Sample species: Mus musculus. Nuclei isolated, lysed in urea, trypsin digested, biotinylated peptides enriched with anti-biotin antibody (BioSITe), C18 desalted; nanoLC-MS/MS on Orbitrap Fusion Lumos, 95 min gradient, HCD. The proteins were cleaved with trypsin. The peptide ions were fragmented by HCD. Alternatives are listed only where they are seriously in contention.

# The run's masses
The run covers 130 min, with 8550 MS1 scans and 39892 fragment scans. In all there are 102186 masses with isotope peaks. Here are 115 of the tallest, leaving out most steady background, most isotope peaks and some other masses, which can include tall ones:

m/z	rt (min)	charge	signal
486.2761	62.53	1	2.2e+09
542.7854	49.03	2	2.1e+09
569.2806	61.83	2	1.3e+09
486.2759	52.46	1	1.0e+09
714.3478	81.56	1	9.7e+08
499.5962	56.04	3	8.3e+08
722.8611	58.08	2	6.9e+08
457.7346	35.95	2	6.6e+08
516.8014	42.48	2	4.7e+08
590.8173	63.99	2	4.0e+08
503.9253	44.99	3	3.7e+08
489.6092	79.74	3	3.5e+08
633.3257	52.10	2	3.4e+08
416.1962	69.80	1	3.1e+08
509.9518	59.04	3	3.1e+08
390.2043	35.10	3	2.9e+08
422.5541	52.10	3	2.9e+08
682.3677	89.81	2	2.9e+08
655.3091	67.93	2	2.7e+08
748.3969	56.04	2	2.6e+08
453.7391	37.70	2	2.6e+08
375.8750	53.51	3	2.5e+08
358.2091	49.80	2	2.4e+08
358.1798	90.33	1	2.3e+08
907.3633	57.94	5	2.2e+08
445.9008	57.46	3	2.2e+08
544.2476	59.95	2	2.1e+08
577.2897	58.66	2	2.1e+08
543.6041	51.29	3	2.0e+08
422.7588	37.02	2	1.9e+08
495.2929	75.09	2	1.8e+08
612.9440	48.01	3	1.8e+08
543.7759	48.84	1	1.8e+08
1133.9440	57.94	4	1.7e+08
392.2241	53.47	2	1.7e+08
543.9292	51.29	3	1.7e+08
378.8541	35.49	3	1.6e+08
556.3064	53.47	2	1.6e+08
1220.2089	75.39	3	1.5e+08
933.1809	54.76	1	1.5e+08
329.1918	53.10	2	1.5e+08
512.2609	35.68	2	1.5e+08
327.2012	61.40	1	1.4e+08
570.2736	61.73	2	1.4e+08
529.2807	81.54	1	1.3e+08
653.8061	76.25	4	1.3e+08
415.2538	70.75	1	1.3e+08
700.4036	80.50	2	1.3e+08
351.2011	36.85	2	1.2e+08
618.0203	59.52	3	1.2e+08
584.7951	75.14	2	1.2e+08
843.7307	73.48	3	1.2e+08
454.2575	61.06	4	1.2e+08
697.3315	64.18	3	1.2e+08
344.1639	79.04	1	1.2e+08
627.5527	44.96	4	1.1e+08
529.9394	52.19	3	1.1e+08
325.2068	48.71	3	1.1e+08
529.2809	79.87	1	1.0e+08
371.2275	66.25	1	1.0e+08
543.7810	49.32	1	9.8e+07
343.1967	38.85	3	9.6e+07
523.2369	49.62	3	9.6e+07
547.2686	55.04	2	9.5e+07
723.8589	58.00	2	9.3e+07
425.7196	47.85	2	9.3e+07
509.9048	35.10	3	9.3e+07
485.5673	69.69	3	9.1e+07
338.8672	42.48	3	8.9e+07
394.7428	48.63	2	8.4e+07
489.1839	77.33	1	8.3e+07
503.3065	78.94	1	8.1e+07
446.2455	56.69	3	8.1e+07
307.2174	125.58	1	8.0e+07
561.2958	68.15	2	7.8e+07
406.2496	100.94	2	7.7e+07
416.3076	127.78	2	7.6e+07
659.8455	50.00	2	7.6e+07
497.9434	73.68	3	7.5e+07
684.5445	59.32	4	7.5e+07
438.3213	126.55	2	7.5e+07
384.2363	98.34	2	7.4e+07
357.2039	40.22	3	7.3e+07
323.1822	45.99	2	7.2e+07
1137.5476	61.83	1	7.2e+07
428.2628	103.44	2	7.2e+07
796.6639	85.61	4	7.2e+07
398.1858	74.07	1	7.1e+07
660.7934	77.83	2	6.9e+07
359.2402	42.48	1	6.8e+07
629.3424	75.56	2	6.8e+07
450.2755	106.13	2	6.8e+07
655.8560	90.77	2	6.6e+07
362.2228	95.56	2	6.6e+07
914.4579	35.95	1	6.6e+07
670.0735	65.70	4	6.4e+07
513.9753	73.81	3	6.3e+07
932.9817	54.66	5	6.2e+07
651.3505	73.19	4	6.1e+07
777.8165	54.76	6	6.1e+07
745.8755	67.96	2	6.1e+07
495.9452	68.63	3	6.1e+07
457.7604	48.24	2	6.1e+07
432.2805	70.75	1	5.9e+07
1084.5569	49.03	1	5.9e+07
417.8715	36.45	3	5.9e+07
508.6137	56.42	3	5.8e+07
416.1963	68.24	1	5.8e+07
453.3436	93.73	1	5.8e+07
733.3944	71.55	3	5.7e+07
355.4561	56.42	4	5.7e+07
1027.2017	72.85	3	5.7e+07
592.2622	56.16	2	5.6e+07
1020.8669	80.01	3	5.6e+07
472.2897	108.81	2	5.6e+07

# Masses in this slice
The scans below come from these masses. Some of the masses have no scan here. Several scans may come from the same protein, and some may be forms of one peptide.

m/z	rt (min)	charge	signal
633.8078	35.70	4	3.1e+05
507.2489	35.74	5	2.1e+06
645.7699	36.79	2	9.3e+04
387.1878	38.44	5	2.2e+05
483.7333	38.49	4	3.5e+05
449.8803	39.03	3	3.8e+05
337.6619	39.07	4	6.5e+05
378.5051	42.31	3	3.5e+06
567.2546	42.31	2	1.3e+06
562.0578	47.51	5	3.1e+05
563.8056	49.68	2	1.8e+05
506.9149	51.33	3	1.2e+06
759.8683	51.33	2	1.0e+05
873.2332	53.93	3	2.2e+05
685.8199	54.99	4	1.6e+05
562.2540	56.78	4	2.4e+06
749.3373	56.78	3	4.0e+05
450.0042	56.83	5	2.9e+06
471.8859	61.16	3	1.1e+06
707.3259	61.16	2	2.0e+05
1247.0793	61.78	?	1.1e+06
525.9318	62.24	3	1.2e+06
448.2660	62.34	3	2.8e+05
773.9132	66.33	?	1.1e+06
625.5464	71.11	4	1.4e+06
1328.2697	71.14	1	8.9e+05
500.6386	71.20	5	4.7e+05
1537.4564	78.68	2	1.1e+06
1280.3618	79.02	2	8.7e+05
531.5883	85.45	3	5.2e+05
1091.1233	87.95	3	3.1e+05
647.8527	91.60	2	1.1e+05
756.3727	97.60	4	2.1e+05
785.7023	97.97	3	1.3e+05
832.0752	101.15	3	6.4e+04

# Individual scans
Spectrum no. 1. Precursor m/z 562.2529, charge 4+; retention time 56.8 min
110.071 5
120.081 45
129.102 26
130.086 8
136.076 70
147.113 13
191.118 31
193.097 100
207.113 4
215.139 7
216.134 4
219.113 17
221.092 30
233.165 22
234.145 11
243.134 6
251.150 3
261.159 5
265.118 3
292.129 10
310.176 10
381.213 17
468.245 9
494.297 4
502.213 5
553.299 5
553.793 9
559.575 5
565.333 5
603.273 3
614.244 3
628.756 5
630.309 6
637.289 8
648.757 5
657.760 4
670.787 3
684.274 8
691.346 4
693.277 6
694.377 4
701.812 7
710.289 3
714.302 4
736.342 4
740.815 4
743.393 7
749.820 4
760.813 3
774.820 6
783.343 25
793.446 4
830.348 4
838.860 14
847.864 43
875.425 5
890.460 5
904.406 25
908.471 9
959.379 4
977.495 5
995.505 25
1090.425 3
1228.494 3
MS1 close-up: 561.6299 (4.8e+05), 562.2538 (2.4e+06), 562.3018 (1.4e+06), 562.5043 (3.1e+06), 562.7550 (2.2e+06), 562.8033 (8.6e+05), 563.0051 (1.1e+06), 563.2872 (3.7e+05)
ID: GYAFIEYEHERDMHSAYK 0.99
Protein: U1 small nuclear ribonucleoprotein 70 kDa (Snrnp70, Q62376)
Peak annotations:
ion	m/z
imm H	110.071
imm F	120.081
y1-H2O	129.102
y1-NH3	130.086
imm Y	136.076
y1	147.113
internal-AF-CO	191.118
a2	193.097
internal-IE-CO	215.139
internal-AF	219.113
b2	221.092
internal-FI-CO	233.165
internal-IE	243.134
internal-FI	261.159
b3	292.129
y2	310.176
y3	381.213
y4	468.245
y14+++	603.273
y10++	637.289
y11++	701.812
y6	736.342
y12++	783.343
y13-H2O++	838.860
y13++	847.864
y14++	904.406

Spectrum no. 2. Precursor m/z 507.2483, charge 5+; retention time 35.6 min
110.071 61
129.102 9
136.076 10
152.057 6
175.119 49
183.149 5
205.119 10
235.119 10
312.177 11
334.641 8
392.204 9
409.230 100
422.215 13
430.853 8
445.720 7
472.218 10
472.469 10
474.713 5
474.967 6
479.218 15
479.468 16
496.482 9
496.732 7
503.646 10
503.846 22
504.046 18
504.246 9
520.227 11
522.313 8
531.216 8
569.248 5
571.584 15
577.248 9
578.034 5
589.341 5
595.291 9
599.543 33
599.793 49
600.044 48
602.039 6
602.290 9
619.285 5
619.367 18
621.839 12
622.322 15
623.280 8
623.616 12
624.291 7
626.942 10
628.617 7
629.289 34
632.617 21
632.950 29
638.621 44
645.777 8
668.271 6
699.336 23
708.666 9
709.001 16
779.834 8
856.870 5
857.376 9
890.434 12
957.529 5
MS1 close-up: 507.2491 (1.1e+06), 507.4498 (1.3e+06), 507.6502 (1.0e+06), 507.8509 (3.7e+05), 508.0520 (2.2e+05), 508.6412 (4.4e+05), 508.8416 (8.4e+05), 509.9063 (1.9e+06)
ID: HSGRDDTSRYDERPGPSPLPHR 0.90
Protein: U1 small nuclear ribonucleoprotein 70 kDa (Snrnp70, Q62376)
Peak annotations:
ion	m/z
imm H	110.071
imm Y	136.076
y1	175.119
y3++	205.119
internal-PH	235.119
y2	312.177
b6++	334.641
y3-NH3	392.204
y3	409.230
b11+++	430.853
prec-H2O^5	503.646
prec-NH3^5	503.846
prec-NH3^5 13C	504.046
prec-NH3^5 13C2	504.246
y4	522.313
y5	619.367
y11++	621.839
y16+++	622.322
b17+++	638.621
b11++	645.777
b6	668.271
b19+++	708.666
b19+++ 13C	709.001
b13-NH3++	779.834
b15-NH3++	856.870
b15-NH3++ 13C	857.376
y9	957.529

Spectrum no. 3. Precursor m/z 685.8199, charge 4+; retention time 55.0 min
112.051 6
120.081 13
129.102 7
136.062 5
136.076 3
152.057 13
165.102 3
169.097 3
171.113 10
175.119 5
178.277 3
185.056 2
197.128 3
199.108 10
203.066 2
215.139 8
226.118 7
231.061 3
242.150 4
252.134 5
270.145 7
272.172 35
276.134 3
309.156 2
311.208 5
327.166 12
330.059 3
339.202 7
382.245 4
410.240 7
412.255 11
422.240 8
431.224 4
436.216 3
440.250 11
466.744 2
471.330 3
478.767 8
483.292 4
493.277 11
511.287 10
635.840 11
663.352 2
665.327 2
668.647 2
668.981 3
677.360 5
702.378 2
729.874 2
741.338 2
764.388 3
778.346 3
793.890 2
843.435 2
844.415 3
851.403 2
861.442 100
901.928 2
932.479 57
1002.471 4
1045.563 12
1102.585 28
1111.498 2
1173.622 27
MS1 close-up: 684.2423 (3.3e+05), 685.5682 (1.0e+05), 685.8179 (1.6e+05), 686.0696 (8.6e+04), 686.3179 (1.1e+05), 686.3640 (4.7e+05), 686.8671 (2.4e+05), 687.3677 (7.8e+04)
ID: EIFQSMSNTDEKEEDVPRTEAGAR isolated at M+1 0.90
Protein: Nucleolar protein 8 (Nol8, Q3UHX0)
Peak annotations:
ion	m/z
imm F	120.081
y1	175.119
a2	215.139
y5++	252.134
y9++	478.767
y12++	665.327
y18+++	668.647
y18+++ 13C	668.981
y20+++	741.338
y14++	793.890
y15++	851.403
y16++	901.928
y18++	1002.471
y20++	1111.498

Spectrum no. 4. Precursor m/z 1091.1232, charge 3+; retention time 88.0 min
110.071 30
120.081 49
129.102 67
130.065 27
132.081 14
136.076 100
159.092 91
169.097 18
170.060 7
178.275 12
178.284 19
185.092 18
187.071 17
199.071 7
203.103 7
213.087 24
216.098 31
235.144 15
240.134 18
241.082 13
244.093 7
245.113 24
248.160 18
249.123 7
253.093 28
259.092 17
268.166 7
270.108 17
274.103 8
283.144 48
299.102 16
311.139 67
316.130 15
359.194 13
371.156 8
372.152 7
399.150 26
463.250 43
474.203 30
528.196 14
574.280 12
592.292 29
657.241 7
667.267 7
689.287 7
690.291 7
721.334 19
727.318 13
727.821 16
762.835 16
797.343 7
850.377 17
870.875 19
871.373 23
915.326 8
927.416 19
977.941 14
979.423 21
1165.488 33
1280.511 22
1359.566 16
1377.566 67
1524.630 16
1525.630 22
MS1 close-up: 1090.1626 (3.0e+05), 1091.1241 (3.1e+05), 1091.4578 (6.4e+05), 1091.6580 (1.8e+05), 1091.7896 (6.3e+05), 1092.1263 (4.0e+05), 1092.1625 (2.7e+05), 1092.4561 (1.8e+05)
ID: YFYVNEQSGESQWEFPDGEEEEESQTK 0.90
Protein: Formin-binding protein 4 (Fnbp4, Q6ZQ03)
Peak annotations:
ion	m/z
imm F	120.081
y1-H2O	129.102
imm Y	136.076
imm W	159.092
internal-PD-CO	185.092
internal-GE	187.071
internal-PD	213.087
internal-QS	216.098
internal-EE-H2O	241.082
internal-NE	244.093
y2	248.160
internal-EE	259.092
internal-PDG	270.108
internal-SGE	274.103
a2	283.144
b2	311.139
internal-WE	316.130
y3-NH3	359.194
internal-NEQ	372.152
internal-PDGE	399.150
y4	463.250
b3	474.203
internal-PDGEE	528.196
y5-H2O	574.280
y5	592.292
y12++	689.287
y6	721.334
y7	850.377
y8	979.423
y10	1165.488
y11	1280.511
y12-H2O	1359.566
y12	1377.566
y13	1524.630
y13 13C	1525.630

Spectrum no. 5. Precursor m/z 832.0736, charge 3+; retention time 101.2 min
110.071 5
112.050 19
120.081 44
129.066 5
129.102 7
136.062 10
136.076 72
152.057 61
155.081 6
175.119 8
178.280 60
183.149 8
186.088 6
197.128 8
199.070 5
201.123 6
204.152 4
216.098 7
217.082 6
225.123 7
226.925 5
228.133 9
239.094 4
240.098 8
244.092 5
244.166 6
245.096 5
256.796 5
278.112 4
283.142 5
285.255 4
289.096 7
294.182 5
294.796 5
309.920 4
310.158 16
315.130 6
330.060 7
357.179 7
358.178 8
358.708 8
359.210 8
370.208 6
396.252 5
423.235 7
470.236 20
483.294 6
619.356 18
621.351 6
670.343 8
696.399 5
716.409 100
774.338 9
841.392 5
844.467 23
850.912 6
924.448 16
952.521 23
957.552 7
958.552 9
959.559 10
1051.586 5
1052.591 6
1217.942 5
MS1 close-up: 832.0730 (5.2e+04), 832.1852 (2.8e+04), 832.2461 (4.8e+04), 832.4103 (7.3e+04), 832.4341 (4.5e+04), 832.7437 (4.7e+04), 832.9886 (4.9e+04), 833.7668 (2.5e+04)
ID: LSC[Carbamidomethyl]QPM[Oxidation]LSVDDFQLQPPVTFR 0.90
Protein: Nucleoplasmin-3 (Npm3, Q9CPP0)
Peak annotations:
ion	m/z
imm F	120.081
y1	175.119
b2	201.123
internal-PPV	294.182
internal-PM[Oxidation]L	358.178
y6++	358.708
internal-QLQ	370.208
y3	423.235
y5	619.356
y6	716.409
y7	844.467
y8	957.552
y8 13C	958.552
y8 13C2	959.559

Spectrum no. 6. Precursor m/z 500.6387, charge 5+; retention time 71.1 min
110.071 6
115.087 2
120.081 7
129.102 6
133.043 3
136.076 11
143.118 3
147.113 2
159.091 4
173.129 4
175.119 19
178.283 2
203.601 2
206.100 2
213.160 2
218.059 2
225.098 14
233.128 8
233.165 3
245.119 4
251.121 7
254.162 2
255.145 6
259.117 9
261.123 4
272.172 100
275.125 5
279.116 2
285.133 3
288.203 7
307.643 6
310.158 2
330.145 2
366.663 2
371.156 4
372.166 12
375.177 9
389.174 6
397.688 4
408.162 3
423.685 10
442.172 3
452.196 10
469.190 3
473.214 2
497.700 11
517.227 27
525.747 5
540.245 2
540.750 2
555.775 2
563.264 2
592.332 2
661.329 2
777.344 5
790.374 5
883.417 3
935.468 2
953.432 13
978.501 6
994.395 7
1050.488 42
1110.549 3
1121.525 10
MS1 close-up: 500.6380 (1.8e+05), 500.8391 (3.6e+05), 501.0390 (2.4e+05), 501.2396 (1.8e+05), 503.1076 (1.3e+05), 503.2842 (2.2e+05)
ID: HHNQPYC[Carbamidomethyl]GIAPYIREFEDPR 0.99
Protein: U1 small nuclear ribonucleoprotein 70 kDa (Snrnp70, Q62376)
Peak annotations:
ion	m/z
imm H	110.071
imm F	120.081
imm C(cam)	133.043
imm Y	136.076
y1	175.119
internal-C[Carbamidomethyl]G	218.059
internal-PY-CO	233.128
y2-H2O	254.162
y2-NH3	255.145
b4++	259.117
internal-PY	261.123
y2	272.172
b2	275.125
b5++	307.643
b3-H2O	371.156
b7++	469.190
b8++	497.700
b4	517.227
y10++	661.329
b6	777.344
b8	994.395

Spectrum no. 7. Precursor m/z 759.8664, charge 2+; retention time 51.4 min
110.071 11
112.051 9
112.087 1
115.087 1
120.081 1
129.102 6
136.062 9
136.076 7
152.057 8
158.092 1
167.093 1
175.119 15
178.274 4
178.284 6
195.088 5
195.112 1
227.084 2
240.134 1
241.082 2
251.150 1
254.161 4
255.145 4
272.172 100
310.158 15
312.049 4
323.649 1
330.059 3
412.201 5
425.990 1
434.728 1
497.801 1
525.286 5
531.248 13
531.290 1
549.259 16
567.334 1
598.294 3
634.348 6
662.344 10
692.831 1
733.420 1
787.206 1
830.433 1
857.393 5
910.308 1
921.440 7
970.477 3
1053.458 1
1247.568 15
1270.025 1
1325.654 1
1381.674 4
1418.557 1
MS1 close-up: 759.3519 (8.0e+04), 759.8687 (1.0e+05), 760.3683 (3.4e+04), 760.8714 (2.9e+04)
ID: HGK[Biotin]IVC[Carbamidomethyl]PNDPR 0.90
Protein: Nucleolar protein 8 (Nol8, Q3UHX0)
Peak annotations:
ion	m/z
imm H	110.071
imm R-NH3	112.087
y1-NH3	158.092
a2	167.093
y1	175.119
b2	195.088
y2-H2O	254.161
y2-NH3	255.145
y2	272.172
internal-GK[Biotin]	412.201
internal-GK[Biotin]I	525.286
b3-H2O	531.248
b3	549.259
internal-K[Biotin]IV	567.334
y5	598.294
a4	634.348
b4	662.344
y7	857.393
b6	921.440
y8	970.477
b9	1247.568
y10	1381.674

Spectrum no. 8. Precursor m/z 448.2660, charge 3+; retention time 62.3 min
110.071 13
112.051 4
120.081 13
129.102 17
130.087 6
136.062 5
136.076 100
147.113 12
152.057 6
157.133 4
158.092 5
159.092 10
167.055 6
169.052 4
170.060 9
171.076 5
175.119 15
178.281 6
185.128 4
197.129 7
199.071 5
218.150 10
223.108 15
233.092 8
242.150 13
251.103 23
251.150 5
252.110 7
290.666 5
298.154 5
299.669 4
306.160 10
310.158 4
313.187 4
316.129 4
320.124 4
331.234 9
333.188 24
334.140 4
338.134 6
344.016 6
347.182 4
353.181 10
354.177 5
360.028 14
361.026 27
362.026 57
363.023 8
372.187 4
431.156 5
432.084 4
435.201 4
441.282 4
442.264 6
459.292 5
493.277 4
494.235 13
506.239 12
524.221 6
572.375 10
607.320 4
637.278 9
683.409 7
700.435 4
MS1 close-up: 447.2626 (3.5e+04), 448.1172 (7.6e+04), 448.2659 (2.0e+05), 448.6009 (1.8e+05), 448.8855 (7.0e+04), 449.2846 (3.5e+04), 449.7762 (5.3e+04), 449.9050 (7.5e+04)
ID: WKGGTLQIQLAK 0.90
Protein: Nucleolar protein 8 (Nol8, Q3UHX0)
Peak annotations:
ion	m/z
y1-H2O	129.102
y1-NH3	130.087
y1	147.113
b2++	158.092
imm W	159.092
y2	218.150
b2-NH3	298.154
y3	331.234
y4-H2O	441.282
prec-H2O+++	442.264
y4	459.292
y5	572.375
y6-NH3	683.409
y6	700.435

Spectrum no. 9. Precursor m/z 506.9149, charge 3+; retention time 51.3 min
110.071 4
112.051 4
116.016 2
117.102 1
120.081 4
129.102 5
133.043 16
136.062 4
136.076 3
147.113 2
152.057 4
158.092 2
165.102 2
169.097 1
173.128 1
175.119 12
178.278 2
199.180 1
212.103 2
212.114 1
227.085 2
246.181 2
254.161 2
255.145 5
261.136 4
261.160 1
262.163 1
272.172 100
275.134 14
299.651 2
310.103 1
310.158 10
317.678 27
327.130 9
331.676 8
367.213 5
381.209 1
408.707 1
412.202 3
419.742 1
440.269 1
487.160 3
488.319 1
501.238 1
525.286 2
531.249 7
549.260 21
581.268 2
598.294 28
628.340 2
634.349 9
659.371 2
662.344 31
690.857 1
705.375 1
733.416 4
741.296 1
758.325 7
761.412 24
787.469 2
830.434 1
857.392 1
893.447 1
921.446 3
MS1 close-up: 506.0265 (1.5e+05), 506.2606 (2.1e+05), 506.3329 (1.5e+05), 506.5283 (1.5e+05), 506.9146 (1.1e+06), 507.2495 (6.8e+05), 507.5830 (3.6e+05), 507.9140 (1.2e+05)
The same neutral mass as scan 7, at another charge and at about the same time. Shared peaks include scan 7's b3, b4, b6, y1, y2, y5 and y7.
ID: HGK[Biotin]IVC[Carbamidomethyl]PNDPR 0.90
Protein: Nucleolar protein 8 (Nol8, Q3UHX0)
Peak annotations:
ion	m/z
imm H	110.071
imm C(cam)	133.043
y1-NH3	158.092
y1	175.119
internal-PN	212.103
y2-H2O	254.161
y2-NH3	255.145
y2	272.172
b3++	275.134
y5++	299.651
internal-PND	327.130
b4++	331.676
b5++	381.209
internal-GK[Biotin]	412.202
internal-C[Carbamidomethyl]PND	487.160
y4	501.238
internal-GK[Biotin]I	525.286
b3-H2O	531.249
b3	549.260
y5-NH3	581.268
y5	598.294
a4	634.349
b4	662.344
a5	733.416
y6-NH3	741.296
y6	758.325
b5	761.412
y7	857.392
a6	893.447
b6	921.446

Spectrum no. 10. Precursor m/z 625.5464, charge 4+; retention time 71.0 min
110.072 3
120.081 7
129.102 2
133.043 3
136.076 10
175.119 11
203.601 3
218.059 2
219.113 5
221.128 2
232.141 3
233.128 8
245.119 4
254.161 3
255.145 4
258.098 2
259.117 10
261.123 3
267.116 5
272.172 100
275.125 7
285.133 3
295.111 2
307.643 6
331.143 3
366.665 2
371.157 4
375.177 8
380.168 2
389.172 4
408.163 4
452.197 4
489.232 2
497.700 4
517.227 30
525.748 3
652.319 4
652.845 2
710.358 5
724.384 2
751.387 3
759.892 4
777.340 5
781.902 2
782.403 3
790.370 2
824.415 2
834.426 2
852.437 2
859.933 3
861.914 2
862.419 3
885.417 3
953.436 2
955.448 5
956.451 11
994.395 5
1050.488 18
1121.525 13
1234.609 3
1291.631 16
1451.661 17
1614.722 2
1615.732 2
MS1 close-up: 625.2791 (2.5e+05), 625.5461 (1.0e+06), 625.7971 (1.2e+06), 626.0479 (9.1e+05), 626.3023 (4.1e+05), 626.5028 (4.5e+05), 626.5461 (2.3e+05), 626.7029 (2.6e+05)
The same neutral mass as scan 6, in a different charge state and at about the same time. The peaks in common include that scan's b4, b4++, b5++, b6, b8, b8++, y1 and y2.
ID: HHNQPYC[Carbamidomethyl]GIAPYIREFEDPR 0.90
Protein: U1 small nuclear ribonucleoprotein 70 kDa (Snrnp70, Q62376)
Peak annotations:
ion	m/z
imm H	110.072
imm F	120.081
imm C(cam)	133.043
imm Y	136.076
y1	175.119
internal-C[Carbamidomethyl]G	218.059
internal-PY-CO	233.128
y2-H2O	254.161
y2-NH3	255.145
b4++	259.117
internal-PY	261.123
y2	272.172
b2	275.125
b5++	307.643
internal-C[Carbamidomethyl]GI	331.143
b3-H2O	371.157
b6-H2O++	380.168
b3	389.172
a4	489.232
b8++	497.700
b4	517.227
y10-H2O++	652.319
b6	777.340
y13++	781.902
y13++ 13C	782.403
y14++	861.914
y14++ 13C	862.419
b8	994.395

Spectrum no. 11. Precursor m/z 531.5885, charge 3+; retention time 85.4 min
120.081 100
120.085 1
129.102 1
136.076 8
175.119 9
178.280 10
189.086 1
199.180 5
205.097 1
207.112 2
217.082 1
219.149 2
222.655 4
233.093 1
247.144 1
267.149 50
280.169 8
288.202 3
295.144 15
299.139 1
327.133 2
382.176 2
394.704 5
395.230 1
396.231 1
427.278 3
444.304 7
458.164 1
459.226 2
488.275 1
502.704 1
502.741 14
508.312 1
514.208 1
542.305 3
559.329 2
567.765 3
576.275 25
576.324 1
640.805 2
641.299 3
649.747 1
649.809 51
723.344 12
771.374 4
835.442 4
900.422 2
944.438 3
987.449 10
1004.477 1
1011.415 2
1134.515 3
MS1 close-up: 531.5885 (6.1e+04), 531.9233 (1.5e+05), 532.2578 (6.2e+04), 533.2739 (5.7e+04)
ID: FFFFSENDDRLR 0.99
Protein: Nucleolar protein 8 (Nol8, Q3UHX0)
Peak annotations:
ion	m/z
imm F	120.081
y1	175.119
internal-SE-CO	189.086
internal-SE	217.082
y3++	222.655
a2	267.149
y4++	280.169
y2	288.202
b2	295.144
internal-FFS	382.176
y6++	394.704
y3-NH3	427.278
y3	444.304
y7++	459.226
y8++	502.741
y4-NH3	542.305
y4	559.329
y9-NH3++	567.765
y9++	576.275
y10-H2O++	640.805
y10-NH3++	641.299
y10++	649.809
y11++	723.344
y6-NH3	771.374
y7-NH3	900.422
y8-NH3	987.449
y8	1004.477
y9-NH3	1134.515

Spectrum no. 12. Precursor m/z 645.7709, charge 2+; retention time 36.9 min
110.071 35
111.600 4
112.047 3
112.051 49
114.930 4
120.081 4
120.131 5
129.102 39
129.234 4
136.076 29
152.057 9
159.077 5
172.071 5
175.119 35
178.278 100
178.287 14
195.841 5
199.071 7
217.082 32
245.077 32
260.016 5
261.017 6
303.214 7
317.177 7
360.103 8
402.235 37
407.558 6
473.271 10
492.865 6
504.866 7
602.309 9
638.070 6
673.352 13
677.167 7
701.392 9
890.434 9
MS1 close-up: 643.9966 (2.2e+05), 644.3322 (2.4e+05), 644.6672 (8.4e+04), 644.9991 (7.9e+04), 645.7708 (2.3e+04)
ID: DEDEEAEAPTGK 0.99
Protein: Prothymosin alpha (Ptma, P26350)
Peak annotations:
ion	m/z
y1-H2O	129.102
a2	217.082
b2	245.077
b3	360.103
y4	402.235
y5	473.271
y6	602.309
y7	673.352

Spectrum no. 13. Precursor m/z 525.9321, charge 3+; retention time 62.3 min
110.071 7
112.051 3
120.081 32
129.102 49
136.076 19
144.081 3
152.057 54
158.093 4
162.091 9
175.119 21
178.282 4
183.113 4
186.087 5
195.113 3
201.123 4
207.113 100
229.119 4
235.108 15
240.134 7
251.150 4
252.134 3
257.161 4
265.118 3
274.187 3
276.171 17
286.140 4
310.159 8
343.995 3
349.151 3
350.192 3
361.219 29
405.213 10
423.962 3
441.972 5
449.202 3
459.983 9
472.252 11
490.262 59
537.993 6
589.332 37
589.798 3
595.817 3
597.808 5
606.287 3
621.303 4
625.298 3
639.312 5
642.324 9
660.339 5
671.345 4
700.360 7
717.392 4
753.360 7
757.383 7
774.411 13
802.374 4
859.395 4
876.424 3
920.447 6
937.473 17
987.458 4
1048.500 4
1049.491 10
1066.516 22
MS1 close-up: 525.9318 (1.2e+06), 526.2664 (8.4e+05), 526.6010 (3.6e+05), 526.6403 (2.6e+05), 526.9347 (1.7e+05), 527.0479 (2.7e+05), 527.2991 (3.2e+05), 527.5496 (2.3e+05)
ID: SFFKEYGQVESVR 0.99
Protein: RNA-binding protein 34 (Rbm34, Q8C5L7)
Peak annotations:
ion	m/z
imm F	120.081
imm Y	136.076
y1-NH3	158.093
y1	175.119
internal-GQ	186.087
internal-VE-CO	201.123
a2	207.113
internal-VE	229.119
b2	235.108
y2-NH3	257.161
y2	274.187
internal-FK	276.171
internal-YGQ	349.151
y6-H2O++	350.192
y3	361.219
internal-FKE	405.213
y4-H2O	472.252
y4	490.262
y5	589.332
y10++	597.808
b5-H2O	621.303
b5	639.312
y11++	671.345
y6-NH3	700.360
y6	717.392
y7-NH3	757.383
y7	774.411
b6	802.374
b7	859.395
y8-NH3	920.447
y8	937.473
b8	987.458
y9-H2O	1048.500
y9-NH3	1049.491
y9	1066.516

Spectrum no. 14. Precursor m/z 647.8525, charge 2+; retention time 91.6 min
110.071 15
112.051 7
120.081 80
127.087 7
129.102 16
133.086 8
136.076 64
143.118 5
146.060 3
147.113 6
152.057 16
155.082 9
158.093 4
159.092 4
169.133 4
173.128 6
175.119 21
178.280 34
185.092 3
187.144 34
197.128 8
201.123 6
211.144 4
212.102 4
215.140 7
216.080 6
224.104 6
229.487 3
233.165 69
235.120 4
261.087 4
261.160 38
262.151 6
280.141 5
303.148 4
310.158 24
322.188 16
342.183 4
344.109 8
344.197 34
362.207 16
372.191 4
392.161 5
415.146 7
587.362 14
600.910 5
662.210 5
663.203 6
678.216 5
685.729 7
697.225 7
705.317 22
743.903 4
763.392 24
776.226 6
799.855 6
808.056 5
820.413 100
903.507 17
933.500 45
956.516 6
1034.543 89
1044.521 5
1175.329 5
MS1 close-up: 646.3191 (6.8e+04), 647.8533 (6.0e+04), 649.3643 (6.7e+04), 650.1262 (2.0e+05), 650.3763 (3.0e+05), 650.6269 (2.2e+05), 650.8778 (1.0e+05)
ID: FLTLGSK[Biotin]FR 0.90
Protein: Band 4.1-like protein 2 (Epb41l2, O70318) (or a close relative)
Peak annotations:
ion	m/z
imm F	120.081
y1-NH3	158.093
y1	175.119
internal-LT-CO	187.144
internal-LT-H2O	197.128
internal-LT	215.140
a2	233.165
b2	261.160
y2	322.188
b3-H2O	344.197
b3	362.207
y4	763.392
y5	820.413
y6	933.500
y7	1034.543

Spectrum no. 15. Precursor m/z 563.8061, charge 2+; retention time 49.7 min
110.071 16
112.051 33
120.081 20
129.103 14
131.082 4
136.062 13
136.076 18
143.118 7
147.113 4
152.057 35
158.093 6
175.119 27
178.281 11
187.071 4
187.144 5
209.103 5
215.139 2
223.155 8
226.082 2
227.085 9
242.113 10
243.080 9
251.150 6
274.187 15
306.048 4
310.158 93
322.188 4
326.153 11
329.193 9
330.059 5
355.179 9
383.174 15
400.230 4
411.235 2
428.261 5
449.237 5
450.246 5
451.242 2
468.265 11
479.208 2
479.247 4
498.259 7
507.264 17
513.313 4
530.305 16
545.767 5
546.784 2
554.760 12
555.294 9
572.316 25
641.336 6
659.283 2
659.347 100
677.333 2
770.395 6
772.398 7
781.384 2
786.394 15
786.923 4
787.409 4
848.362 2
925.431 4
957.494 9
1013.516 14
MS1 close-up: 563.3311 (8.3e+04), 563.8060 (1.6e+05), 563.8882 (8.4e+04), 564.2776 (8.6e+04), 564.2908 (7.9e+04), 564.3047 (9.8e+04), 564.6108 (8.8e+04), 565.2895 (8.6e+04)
ID: LK[Biotin]SGSGPVR 0.90
Protein: Nucleoplasmin-3 (Npm3, Q9CPP0) (or a close relative)
Peak annotations:
ion	m/z
y1-NH3	158.093
y1	175.119
internal-SGP	242.113
y2	274.187
y4-NH3	411.235
y4	428.261
b2-NH3	451.242
b2	468.265
y8++	507.264
b3	555.294
y6	572.316
y7-H2O	641.336
y7	659.347
y8	1013.516

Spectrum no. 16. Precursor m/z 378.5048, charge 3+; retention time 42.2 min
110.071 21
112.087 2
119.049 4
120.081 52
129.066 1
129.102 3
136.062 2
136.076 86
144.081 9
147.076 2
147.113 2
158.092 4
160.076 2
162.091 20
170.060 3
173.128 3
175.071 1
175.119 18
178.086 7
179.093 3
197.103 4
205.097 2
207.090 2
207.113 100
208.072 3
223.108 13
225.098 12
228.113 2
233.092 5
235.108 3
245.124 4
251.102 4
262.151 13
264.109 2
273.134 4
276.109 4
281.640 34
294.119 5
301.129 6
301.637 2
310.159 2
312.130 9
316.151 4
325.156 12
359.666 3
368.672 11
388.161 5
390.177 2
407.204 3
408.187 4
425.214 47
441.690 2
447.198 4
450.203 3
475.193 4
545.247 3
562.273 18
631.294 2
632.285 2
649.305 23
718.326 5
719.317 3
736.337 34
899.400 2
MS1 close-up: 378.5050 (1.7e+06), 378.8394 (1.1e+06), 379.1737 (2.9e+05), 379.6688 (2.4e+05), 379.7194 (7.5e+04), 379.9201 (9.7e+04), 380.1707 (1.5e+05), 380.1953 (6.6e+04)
ID: SFYSSHYSR 0.99
Protein: Periphilin-1 (Pphln1, Q8K2H1)
Peak annotations:
ion	m/z
imm H	110.071
imm R-NH3	112.087
imm F	120.081
imm Y	136.076
internal-SS-CO	147.076
y1-NH3	158.092
internal-SS	175.071
y1	175.119
internal-SH-CO	197.103
a2	207.113
internal-YS-CO	223.108
internal-SH	225.098
internal-YS-H2O	233.092
b2	235.108
y2-NH3	245.124
internal-YS	251.102
y2	262.151
internal-HY-CO	273.134
y4++	281.640
internal-SSH-H2O	294.119
internal-HY	301.129
internal-SSH	312.130
y5-H2O++	316.151
y5++	325.156
y6-H2O++	359.666
y6++	368.672
internal-SHY	388.161
y3-H2O	407.204
y3-NH3	408.187
y3	425.214
y7-NH3++	441.690
y7++	450.203
internal-YSSH	475.193
y4-NH3	545.247
y4	562.273
y5-H2O	631.294
y5	649.305
y6-H2O	718.326
y6-NH3	719.317
y6	736.337
y7	899.400

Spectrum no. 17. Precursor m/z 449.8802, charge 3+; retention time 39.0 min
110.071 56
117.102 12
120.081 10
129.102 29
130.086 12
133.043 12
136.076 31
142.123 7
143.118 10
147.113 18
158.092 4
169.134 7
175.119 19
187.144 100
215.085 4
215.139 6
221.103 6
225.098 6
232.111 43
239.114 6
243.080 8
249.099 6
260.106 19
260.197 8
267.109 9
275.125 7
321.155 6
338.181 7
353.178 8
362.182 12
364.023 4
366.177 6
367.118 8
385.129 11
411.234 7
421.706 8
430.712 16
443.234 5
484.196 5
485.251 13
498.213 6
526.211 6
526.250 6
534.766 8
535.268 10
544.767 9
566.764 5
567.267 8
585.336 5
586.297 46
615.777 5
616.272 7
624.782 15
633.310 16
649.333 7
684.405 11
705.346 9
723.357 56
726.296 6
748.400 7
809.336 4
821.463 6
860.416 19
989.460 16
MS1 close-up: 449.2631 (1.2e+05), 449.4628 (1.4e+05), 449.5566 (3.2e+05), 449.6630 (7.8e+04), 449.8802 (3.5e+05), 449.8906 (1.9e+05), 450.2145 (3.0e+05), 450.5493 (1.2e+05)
ID: VC[Carbamidomethyl]VEHHTFYR 0.99
Protein: Band 4.1-like protein 2 (Epb41l2, O70318)
Peak annotations:
ion	m/z
imm H	110.071
imm F	120.081
imm C(cam)	133.043
imm Y	136.076
y1-NH3	158.092
y1	175.119
internal-HT-H2O	221.103
a2	232.111
internal-HT	239.114
internal-EH-H2O	249.099
b2	260.106
internal-EH	267.109
internal-HH	275.125
y2-NH3	321.155
y2	338.181
y5-H2O++	353.178
y5++	362.182
internal-VEH	366.177
y6-H2O++	421.706
y6++	430.712
y3	485.251
internal-C[Carbamidomethyl]VEH	526.211
y8++	544.767
y4	586.297
y9-H2O++	615.777
y9-NH3++	616.272
y9++	624.782
y5-H2O	705.346
y5	723.357
y6	860.416
y7	989.460

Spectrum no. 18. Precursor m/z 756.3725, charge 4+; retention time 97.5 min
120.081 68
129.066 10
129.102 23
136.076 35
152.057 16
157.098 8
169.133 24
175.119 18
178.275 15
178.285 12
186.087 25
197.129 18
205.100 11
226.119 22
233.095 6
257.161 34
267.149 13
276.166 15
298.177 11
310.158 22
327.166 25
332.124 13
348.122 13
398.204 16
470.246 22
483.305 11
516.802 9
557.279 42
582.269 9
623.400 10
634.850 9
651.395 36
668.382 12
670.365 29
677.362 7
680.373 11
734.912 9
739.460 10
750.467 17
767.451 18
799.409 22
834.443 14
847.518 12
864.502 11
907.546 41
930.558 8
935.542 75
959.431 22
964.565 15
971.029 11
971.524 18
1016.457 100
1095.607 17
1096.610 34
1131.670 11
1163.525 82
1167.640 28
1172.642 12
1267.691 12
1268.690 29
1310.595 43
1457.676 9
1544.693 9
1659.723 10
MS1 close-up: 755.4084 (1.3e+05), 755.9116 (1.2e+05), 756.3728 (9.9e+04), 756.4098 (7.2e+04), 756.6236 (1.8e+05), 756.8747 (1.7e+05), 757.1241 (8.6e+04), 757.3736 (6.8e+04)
ID: AGGVGGLRVPAPVTMDSFFFGC[Carbamidomethyl]ELSGHTR 0.99
Protein: Nucleoplasmin-3 (Npm3, Q9CPP0)
Peak annotations:
ion	m/z
imm F	120.081
b2	129.066
internal-GV-CO	129.102
internal-GV	157.098
internal-VP-CO	169.133
y1	175.119
b3	186.087
internal-VP	197.129
internal-TM-CO	205.100
internal-TM	233.095
b4-H2O	267.149
y2	276.166
internal-PVT	298.177
internal-TMD	348.122
y4	470.246
b12++	516.802
y5	557.279
y10++	582.269
b8	668.382
y6	670.365
a9	739.460
b9	767.451
y7	799.409
b10	864.502
a11	907.546
b11	935.542
y8	959.431
y9	1016.457
b13	1131.670
y10	1163.525
y11	1310.595
y12	1457.676
y13	1544.693
y14	1659.723

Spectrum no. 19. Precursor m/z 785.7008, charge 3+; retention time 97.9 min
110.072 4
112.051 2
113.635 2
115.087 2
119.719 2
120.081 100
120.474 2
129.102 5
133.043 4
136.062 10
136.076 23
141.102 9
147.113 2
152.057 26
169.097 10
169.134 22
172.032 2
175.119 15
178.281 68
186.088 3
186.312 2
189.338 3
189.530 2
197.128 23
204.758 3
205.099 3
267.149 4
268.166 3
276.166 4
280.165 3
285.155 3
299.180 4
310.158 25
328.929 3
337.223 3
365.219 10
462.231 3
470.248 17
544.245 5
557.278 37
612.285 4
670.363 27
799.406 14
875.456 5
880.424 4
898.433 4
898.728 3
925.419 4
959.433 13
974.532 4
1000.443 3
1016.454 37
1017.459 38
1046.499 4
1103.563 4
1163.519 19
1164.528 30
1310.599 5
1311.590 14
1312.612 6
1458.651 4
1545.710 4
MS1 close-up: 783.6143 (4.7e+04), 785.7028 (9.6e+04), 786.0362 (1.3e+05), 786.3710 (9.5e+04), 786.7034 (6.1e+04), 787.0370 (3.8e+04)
Compared with scan 18, this peptide measures about 667.38 Da lighter. Shared peaks include scan 18's y4, y5, y6, y7, y8, y9, y10 and y11. Moved by the same mass: scan 18's b10 to 197.128 (b2 here), b11 to 268.166 (b3 here).
ID: VPAPVTMDSFFFGC[Carbamidomethyl]ELSGHTR 0.99
Protein: Nucleoplasmin-3 (Npm3, Q9CPP0)
Peak annotations:
ion	m/z
imm H	110.072
imm F	120.081
imm C(cam)	133.043
internal-PA-CO	141.102
internal-PA	169.097
a2	169.134
y1	175.119
b2	197.128
b3	268.166
y2	276.166
a4	337.223
b4	365.219
y4	470.248
internal-PVTMD	544.245
y5	557.278
y6	670.363
y7	799.406
b9-H2O	880.424
b9	898.433
y8	959.433
y9	1016.454
y9 13C	1017.459
y10	1163.519
y11	1310.599

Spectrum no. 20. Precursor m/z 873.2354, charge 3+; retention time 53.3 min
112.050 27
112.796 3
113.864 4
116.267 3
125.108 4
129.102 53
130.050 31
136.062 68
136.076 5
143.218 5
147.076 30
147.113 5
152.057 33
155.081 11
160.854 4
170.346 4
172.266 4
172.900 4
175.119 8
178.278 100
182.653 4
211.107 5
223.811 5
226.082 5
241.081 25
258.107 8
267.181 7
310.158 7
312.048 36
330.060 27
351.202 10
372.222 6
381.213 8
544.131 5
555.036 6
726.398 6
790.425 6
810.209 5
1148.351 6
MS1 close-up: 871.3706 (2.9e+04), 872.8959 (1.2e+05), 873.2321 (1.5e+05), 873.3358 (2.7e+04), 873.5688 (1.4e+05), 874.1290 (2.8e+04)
ID: no confident match

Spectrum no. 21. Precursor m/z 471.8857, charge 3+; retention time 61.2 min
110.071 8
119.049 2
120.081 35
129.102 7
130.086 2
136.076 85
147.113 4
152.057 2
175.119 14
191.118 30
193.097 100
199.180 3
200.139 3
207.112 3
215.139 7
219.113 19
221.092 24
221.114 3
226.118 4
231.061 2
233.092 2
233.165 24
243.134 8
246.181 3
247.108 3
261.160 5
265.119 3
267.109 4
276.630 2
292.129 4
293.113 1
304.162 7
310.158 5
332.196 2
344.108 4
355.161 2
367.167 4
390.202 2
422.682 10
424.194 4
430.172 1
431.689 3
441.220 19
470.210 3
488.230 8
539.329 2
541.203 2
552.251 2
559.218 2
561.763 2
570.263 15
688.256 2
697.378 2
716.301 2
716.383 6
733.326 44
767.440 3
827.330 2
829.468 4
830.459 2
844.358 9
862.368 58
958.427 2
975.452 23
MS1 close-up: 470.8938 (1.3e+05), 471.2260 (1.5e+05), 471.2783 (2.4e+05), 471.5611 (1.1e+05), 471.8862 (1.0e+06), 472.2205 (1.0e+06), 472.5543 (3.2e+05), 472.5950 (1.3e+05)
Against scan 1, this peptide measures about 832.35 Da lighter. The peaks in common include that scan's b2 and b3. Moved by the same mass, divided by the ion's charge: scan 1's y10++ to 221.114 (y3++ here), y12++ to 367.167 (y5++ here), y13++ to 431.689 (y6++ here), y14++ to 488.230 (y7++ here).
ID: GYAFIEYEHER 0.99
Protein: U1 small nuclear ribonucleoprotein 70 kDa (Snrnp70, Q62376)
Peak annotations:
ion	m/z
imm H	110.071
imm F	120.081
imm Y	136.076
y1	175.119
internal-AF-CO	191.118
a2	193.097
internal-IE-CO	215.139
internal-AF	219.113
b2	221.092
y3++	221.114
internal-FI-CO	233.165
internal-IE	243.134
internal-FI	261.160
internal-EY-CO	265.119
internal-EH	267.109
y4-H2O++	276.630
b3	292.129
internal-EY	293.113
y2	304.162
internal-AFI	332.196
y5++	367.167
internal-FIE	390.202
y6-H2O++	422.682
y3-NH3	424.194
internal-YEH	430.172
y6++	431.689
y3	441.220
y7++	488.230
y4-H2O	552.251
internal-EYEH	559.218
y8++	561.763
y4	570.263
y5-NH3	716.301
y5	733.326
y6-H2O	844.358
y6	862.368
y7-NH3	958.427
y7	975.452

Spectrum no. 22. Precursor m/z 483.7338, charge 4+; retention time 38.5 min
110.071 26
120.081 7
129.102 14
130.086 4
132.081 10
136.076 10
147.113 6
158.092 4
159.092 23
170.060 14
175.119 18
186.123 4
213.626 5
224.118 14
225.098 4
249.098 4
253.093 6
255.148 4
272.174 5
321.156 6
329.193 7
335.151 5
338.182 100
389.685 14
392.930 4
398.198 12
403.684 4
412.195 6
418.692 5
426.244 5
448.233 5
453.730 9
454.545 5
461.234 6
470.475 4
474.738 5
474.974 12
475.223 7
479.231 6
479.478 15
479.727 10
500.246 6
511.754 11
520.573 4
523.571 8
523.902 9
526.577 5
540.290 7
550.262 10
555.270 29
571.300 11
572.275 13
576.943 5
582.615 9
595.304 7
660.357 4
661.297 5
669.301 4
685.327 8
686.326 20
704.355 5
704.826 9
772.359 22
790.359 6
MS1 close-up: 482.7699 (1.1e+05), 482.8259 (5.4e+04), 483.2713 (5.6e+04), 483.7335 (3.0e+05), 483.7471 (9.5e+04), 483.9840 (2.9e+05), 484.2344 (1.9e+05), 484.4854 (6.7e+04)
ID: WLRDDHSTSRQPDYR 0.99
Protein: Periphilin-1 (Pphln1, Q8K2H1)
Peak annotations:
ion	m/z
imm H	110.071
imm Y	136.076
y1-NH3	158.092
imm W	159.092
y1	175.119
internal-HS	225.098
internal-DH	253.093
a2	272.174
y2-NH3	321.156
b5-NH3++	335.151
y2	338.182
b6-NH3++	403.684
b6++	412.195
y11+++	454.545
y7++	461.234
prec-H2O++++	479.231
prec-NH3++++	479.478
prec-NH3++++ 13C	479.727
internal-LRDD	500.246
y8++	511.754
y4	550.262
y9++	555.270
b4	571.300
y14+++	582.615
y5-NH3	661.297
b5-NH3	669.301
b5	686.326

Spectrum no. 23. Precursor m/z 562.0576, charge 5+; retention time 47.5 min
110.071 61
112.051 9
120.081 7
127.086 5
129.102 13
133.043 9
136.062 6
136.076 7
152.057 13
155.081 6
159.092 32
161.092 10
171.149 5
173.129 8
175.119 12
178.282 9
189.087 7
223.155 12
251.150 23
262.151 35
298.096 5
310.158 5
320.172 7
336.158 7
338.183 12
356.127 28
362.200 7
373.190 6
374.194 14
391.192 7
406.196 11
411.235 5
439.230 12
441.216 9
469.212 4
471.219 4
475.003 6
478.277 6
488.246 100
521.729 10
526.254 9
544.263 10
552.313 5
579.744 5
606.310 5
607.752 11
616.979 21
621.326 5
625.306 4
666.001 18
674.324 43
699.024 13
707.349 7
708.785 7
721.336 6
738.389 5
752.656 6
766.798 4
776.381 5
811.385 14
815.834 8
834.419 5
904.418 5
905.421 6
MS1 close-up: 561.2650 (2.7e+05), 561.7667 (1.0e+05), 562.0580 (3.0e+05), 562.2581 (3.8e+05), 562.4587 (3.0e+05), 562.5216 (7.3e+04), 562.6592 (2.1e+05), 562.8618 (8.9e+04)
ID: TSLHLSANSHKVDSDGDAC[Carbamidomethyl]HWPESR 0.99
Protein: Nucleolar protein 8 (Nol8, Q3UHX0)
Peak annotations:
ion	m/z
imm H	110.071
imm C(cam)	133.043
imm W	159.092
a2	161.092
y1	175.119
b2	189.087
internal-LH-CO	223.155
internal-LH	251.150
y2	262.151
internal-C[Carbamidomethyl]H	298.096
internal-SLH-H2O	320.172
internal-SLH	338.183
y3	391.192
y6++	406.196
a4	411.235
b4	439.230
y4-NH3	471.219
y4	488.246
y8++	521.729
b5	552.313
y10++	607.752
y5	674.324
y12++	708.785
y6	811.385
y14++	815.834

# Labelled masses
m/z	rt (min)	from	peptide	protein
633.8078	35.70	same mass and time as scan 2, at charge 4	HSGRDDTSRYDERPGPSPLPHR	Snrnp70
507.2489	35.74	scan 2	HSGRDDTSRYDERPGPSPLPHR	Snrnp70
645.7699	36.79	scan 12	DEDEEAEAPTGK	Ptma
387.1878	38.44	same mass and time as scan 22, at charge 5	WLRDDHSTSRQPDYR	Pphln1
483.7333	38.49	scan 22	WLRDDHSTSRQPDYR	Pphln1
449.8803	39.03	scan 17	VC[Carbamidomethyl]VEHHTFYR	Epb41l2
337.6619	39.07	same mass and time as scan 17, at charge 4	VC[Carbamidomethyl]VEHHTFYR	Epb41l2
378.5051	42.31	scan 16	SFYSSHYSR	Pphln1
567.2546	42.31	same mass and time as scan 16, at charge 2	SFYSSHYSR	Pphln1
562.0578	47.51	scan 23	TSLHLSANSHKVDSDGDAC[Carbamidomethyl]HWPESR	Nol8
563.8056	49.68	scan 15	LK[Biotin]SGSGPVR	Npm3 (or a close relative)
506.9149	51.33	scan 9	HGK[Biotin]IVC[Carbamidomethyl]PNDPR	Nol8
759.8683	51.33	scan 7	HGK[Biotin]IVC[Carbamidomethyl]PNDPR	Nol8
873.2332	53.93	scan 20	unknown	-
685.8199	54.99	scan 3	EIFQSMSNTDEKEEDVPRTEAGAR isolated at M+1	Nol8
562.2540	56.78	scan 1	GYAFIEYEHERDMHSAYK	Snrnp70
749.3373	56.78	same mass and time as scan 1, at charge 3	GYAFIEYEHERDMHSAYK	Snrnp70
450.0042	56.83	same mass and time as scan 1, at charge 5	GYAFIEYEHERDMHSAYK	Snrnp70
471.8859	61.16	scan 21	GYAFIEYEHER	Snrnp70
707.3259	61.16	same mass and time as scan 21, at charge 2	GYAFIEYEHER	Snrnp70
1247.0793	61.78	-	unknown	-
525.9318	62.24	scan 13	SFFKEYGQVESVR	Rbm34
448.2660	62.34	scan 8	WKGGTLQIQLAK	Nol8
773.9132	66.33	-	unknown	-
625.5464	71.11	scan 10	HHNQPYC[Carbamidomethyl]GIAPYIREFEDPR	Snrnp70
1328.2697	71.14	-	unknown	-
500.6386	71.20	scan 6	HHNQPYC[Carbamidomethyl]GIAPYIREFEDPR	Snrnp70
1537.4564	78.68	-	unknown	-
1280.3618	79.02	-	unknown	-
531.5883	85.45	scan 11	FFFFSENDDRLR	Nol8
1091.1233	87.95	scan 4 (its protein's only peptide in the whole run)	YFYVNEQSGESQWEFPDGEEEEESQTK	Fnbp4 (rests on one peptide)
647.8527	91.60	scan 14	FLTLGSK[Biotin]FR	Epb41l2 (or a close relative)
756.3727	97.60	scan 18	AGGVGGLRVPAPVTMDSFFFGC[Carbamidomethyl]ELSGHTR	Npm3
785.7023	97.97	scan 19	VPAPVTMDSFFFGC[Carbamidomethyl]ELSGHTR	Npm3
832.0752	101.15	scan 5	LSC[Carbamidomethyl]QPM[Oxidation]LSVDDFQLQPPVTFR	Npm3

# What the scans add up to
- Scans 1, 2, 6, 10 and 21: 4 peptides of U1 small nuclear ribonucleoprotein 70 kDa (Snrnp70, Q62376). These scans cover residues 33-52, 145-162 and 210-231 of its 448 residues.
- Scans 3, 7, 8, 9, 11 and 23: 5 peptides of Nucleolar protein 8 (Nol8, Q3UHX0). These scans cover residues 77-88, 661-685, 980-1003, 1049-1059 and 1093-1104 of its 1147 residues.
- Scans 5, 15, 18 and 19: 4 peptides of Nucleoplasmin-3 (Npm3, Q9CPP0). These scans cover residues 20-48 and 103-132 of its 175 residues. 1 of the peptides could also come from a close relative.
- Scans 14 and 17: 2 peptides of Band 4.1-like protein 2 (Epb41l2, O70318). These scans cover residues 480-489 and 501-509 of its 988 residues. 1 of the peptides could also come from a close relative.
- Scans 16 and 22: 2 peptides of Periphilin-1 (Pphln1, Q8K2H1). These scans cover residues 100-114 and 124-132 of its 381 residues.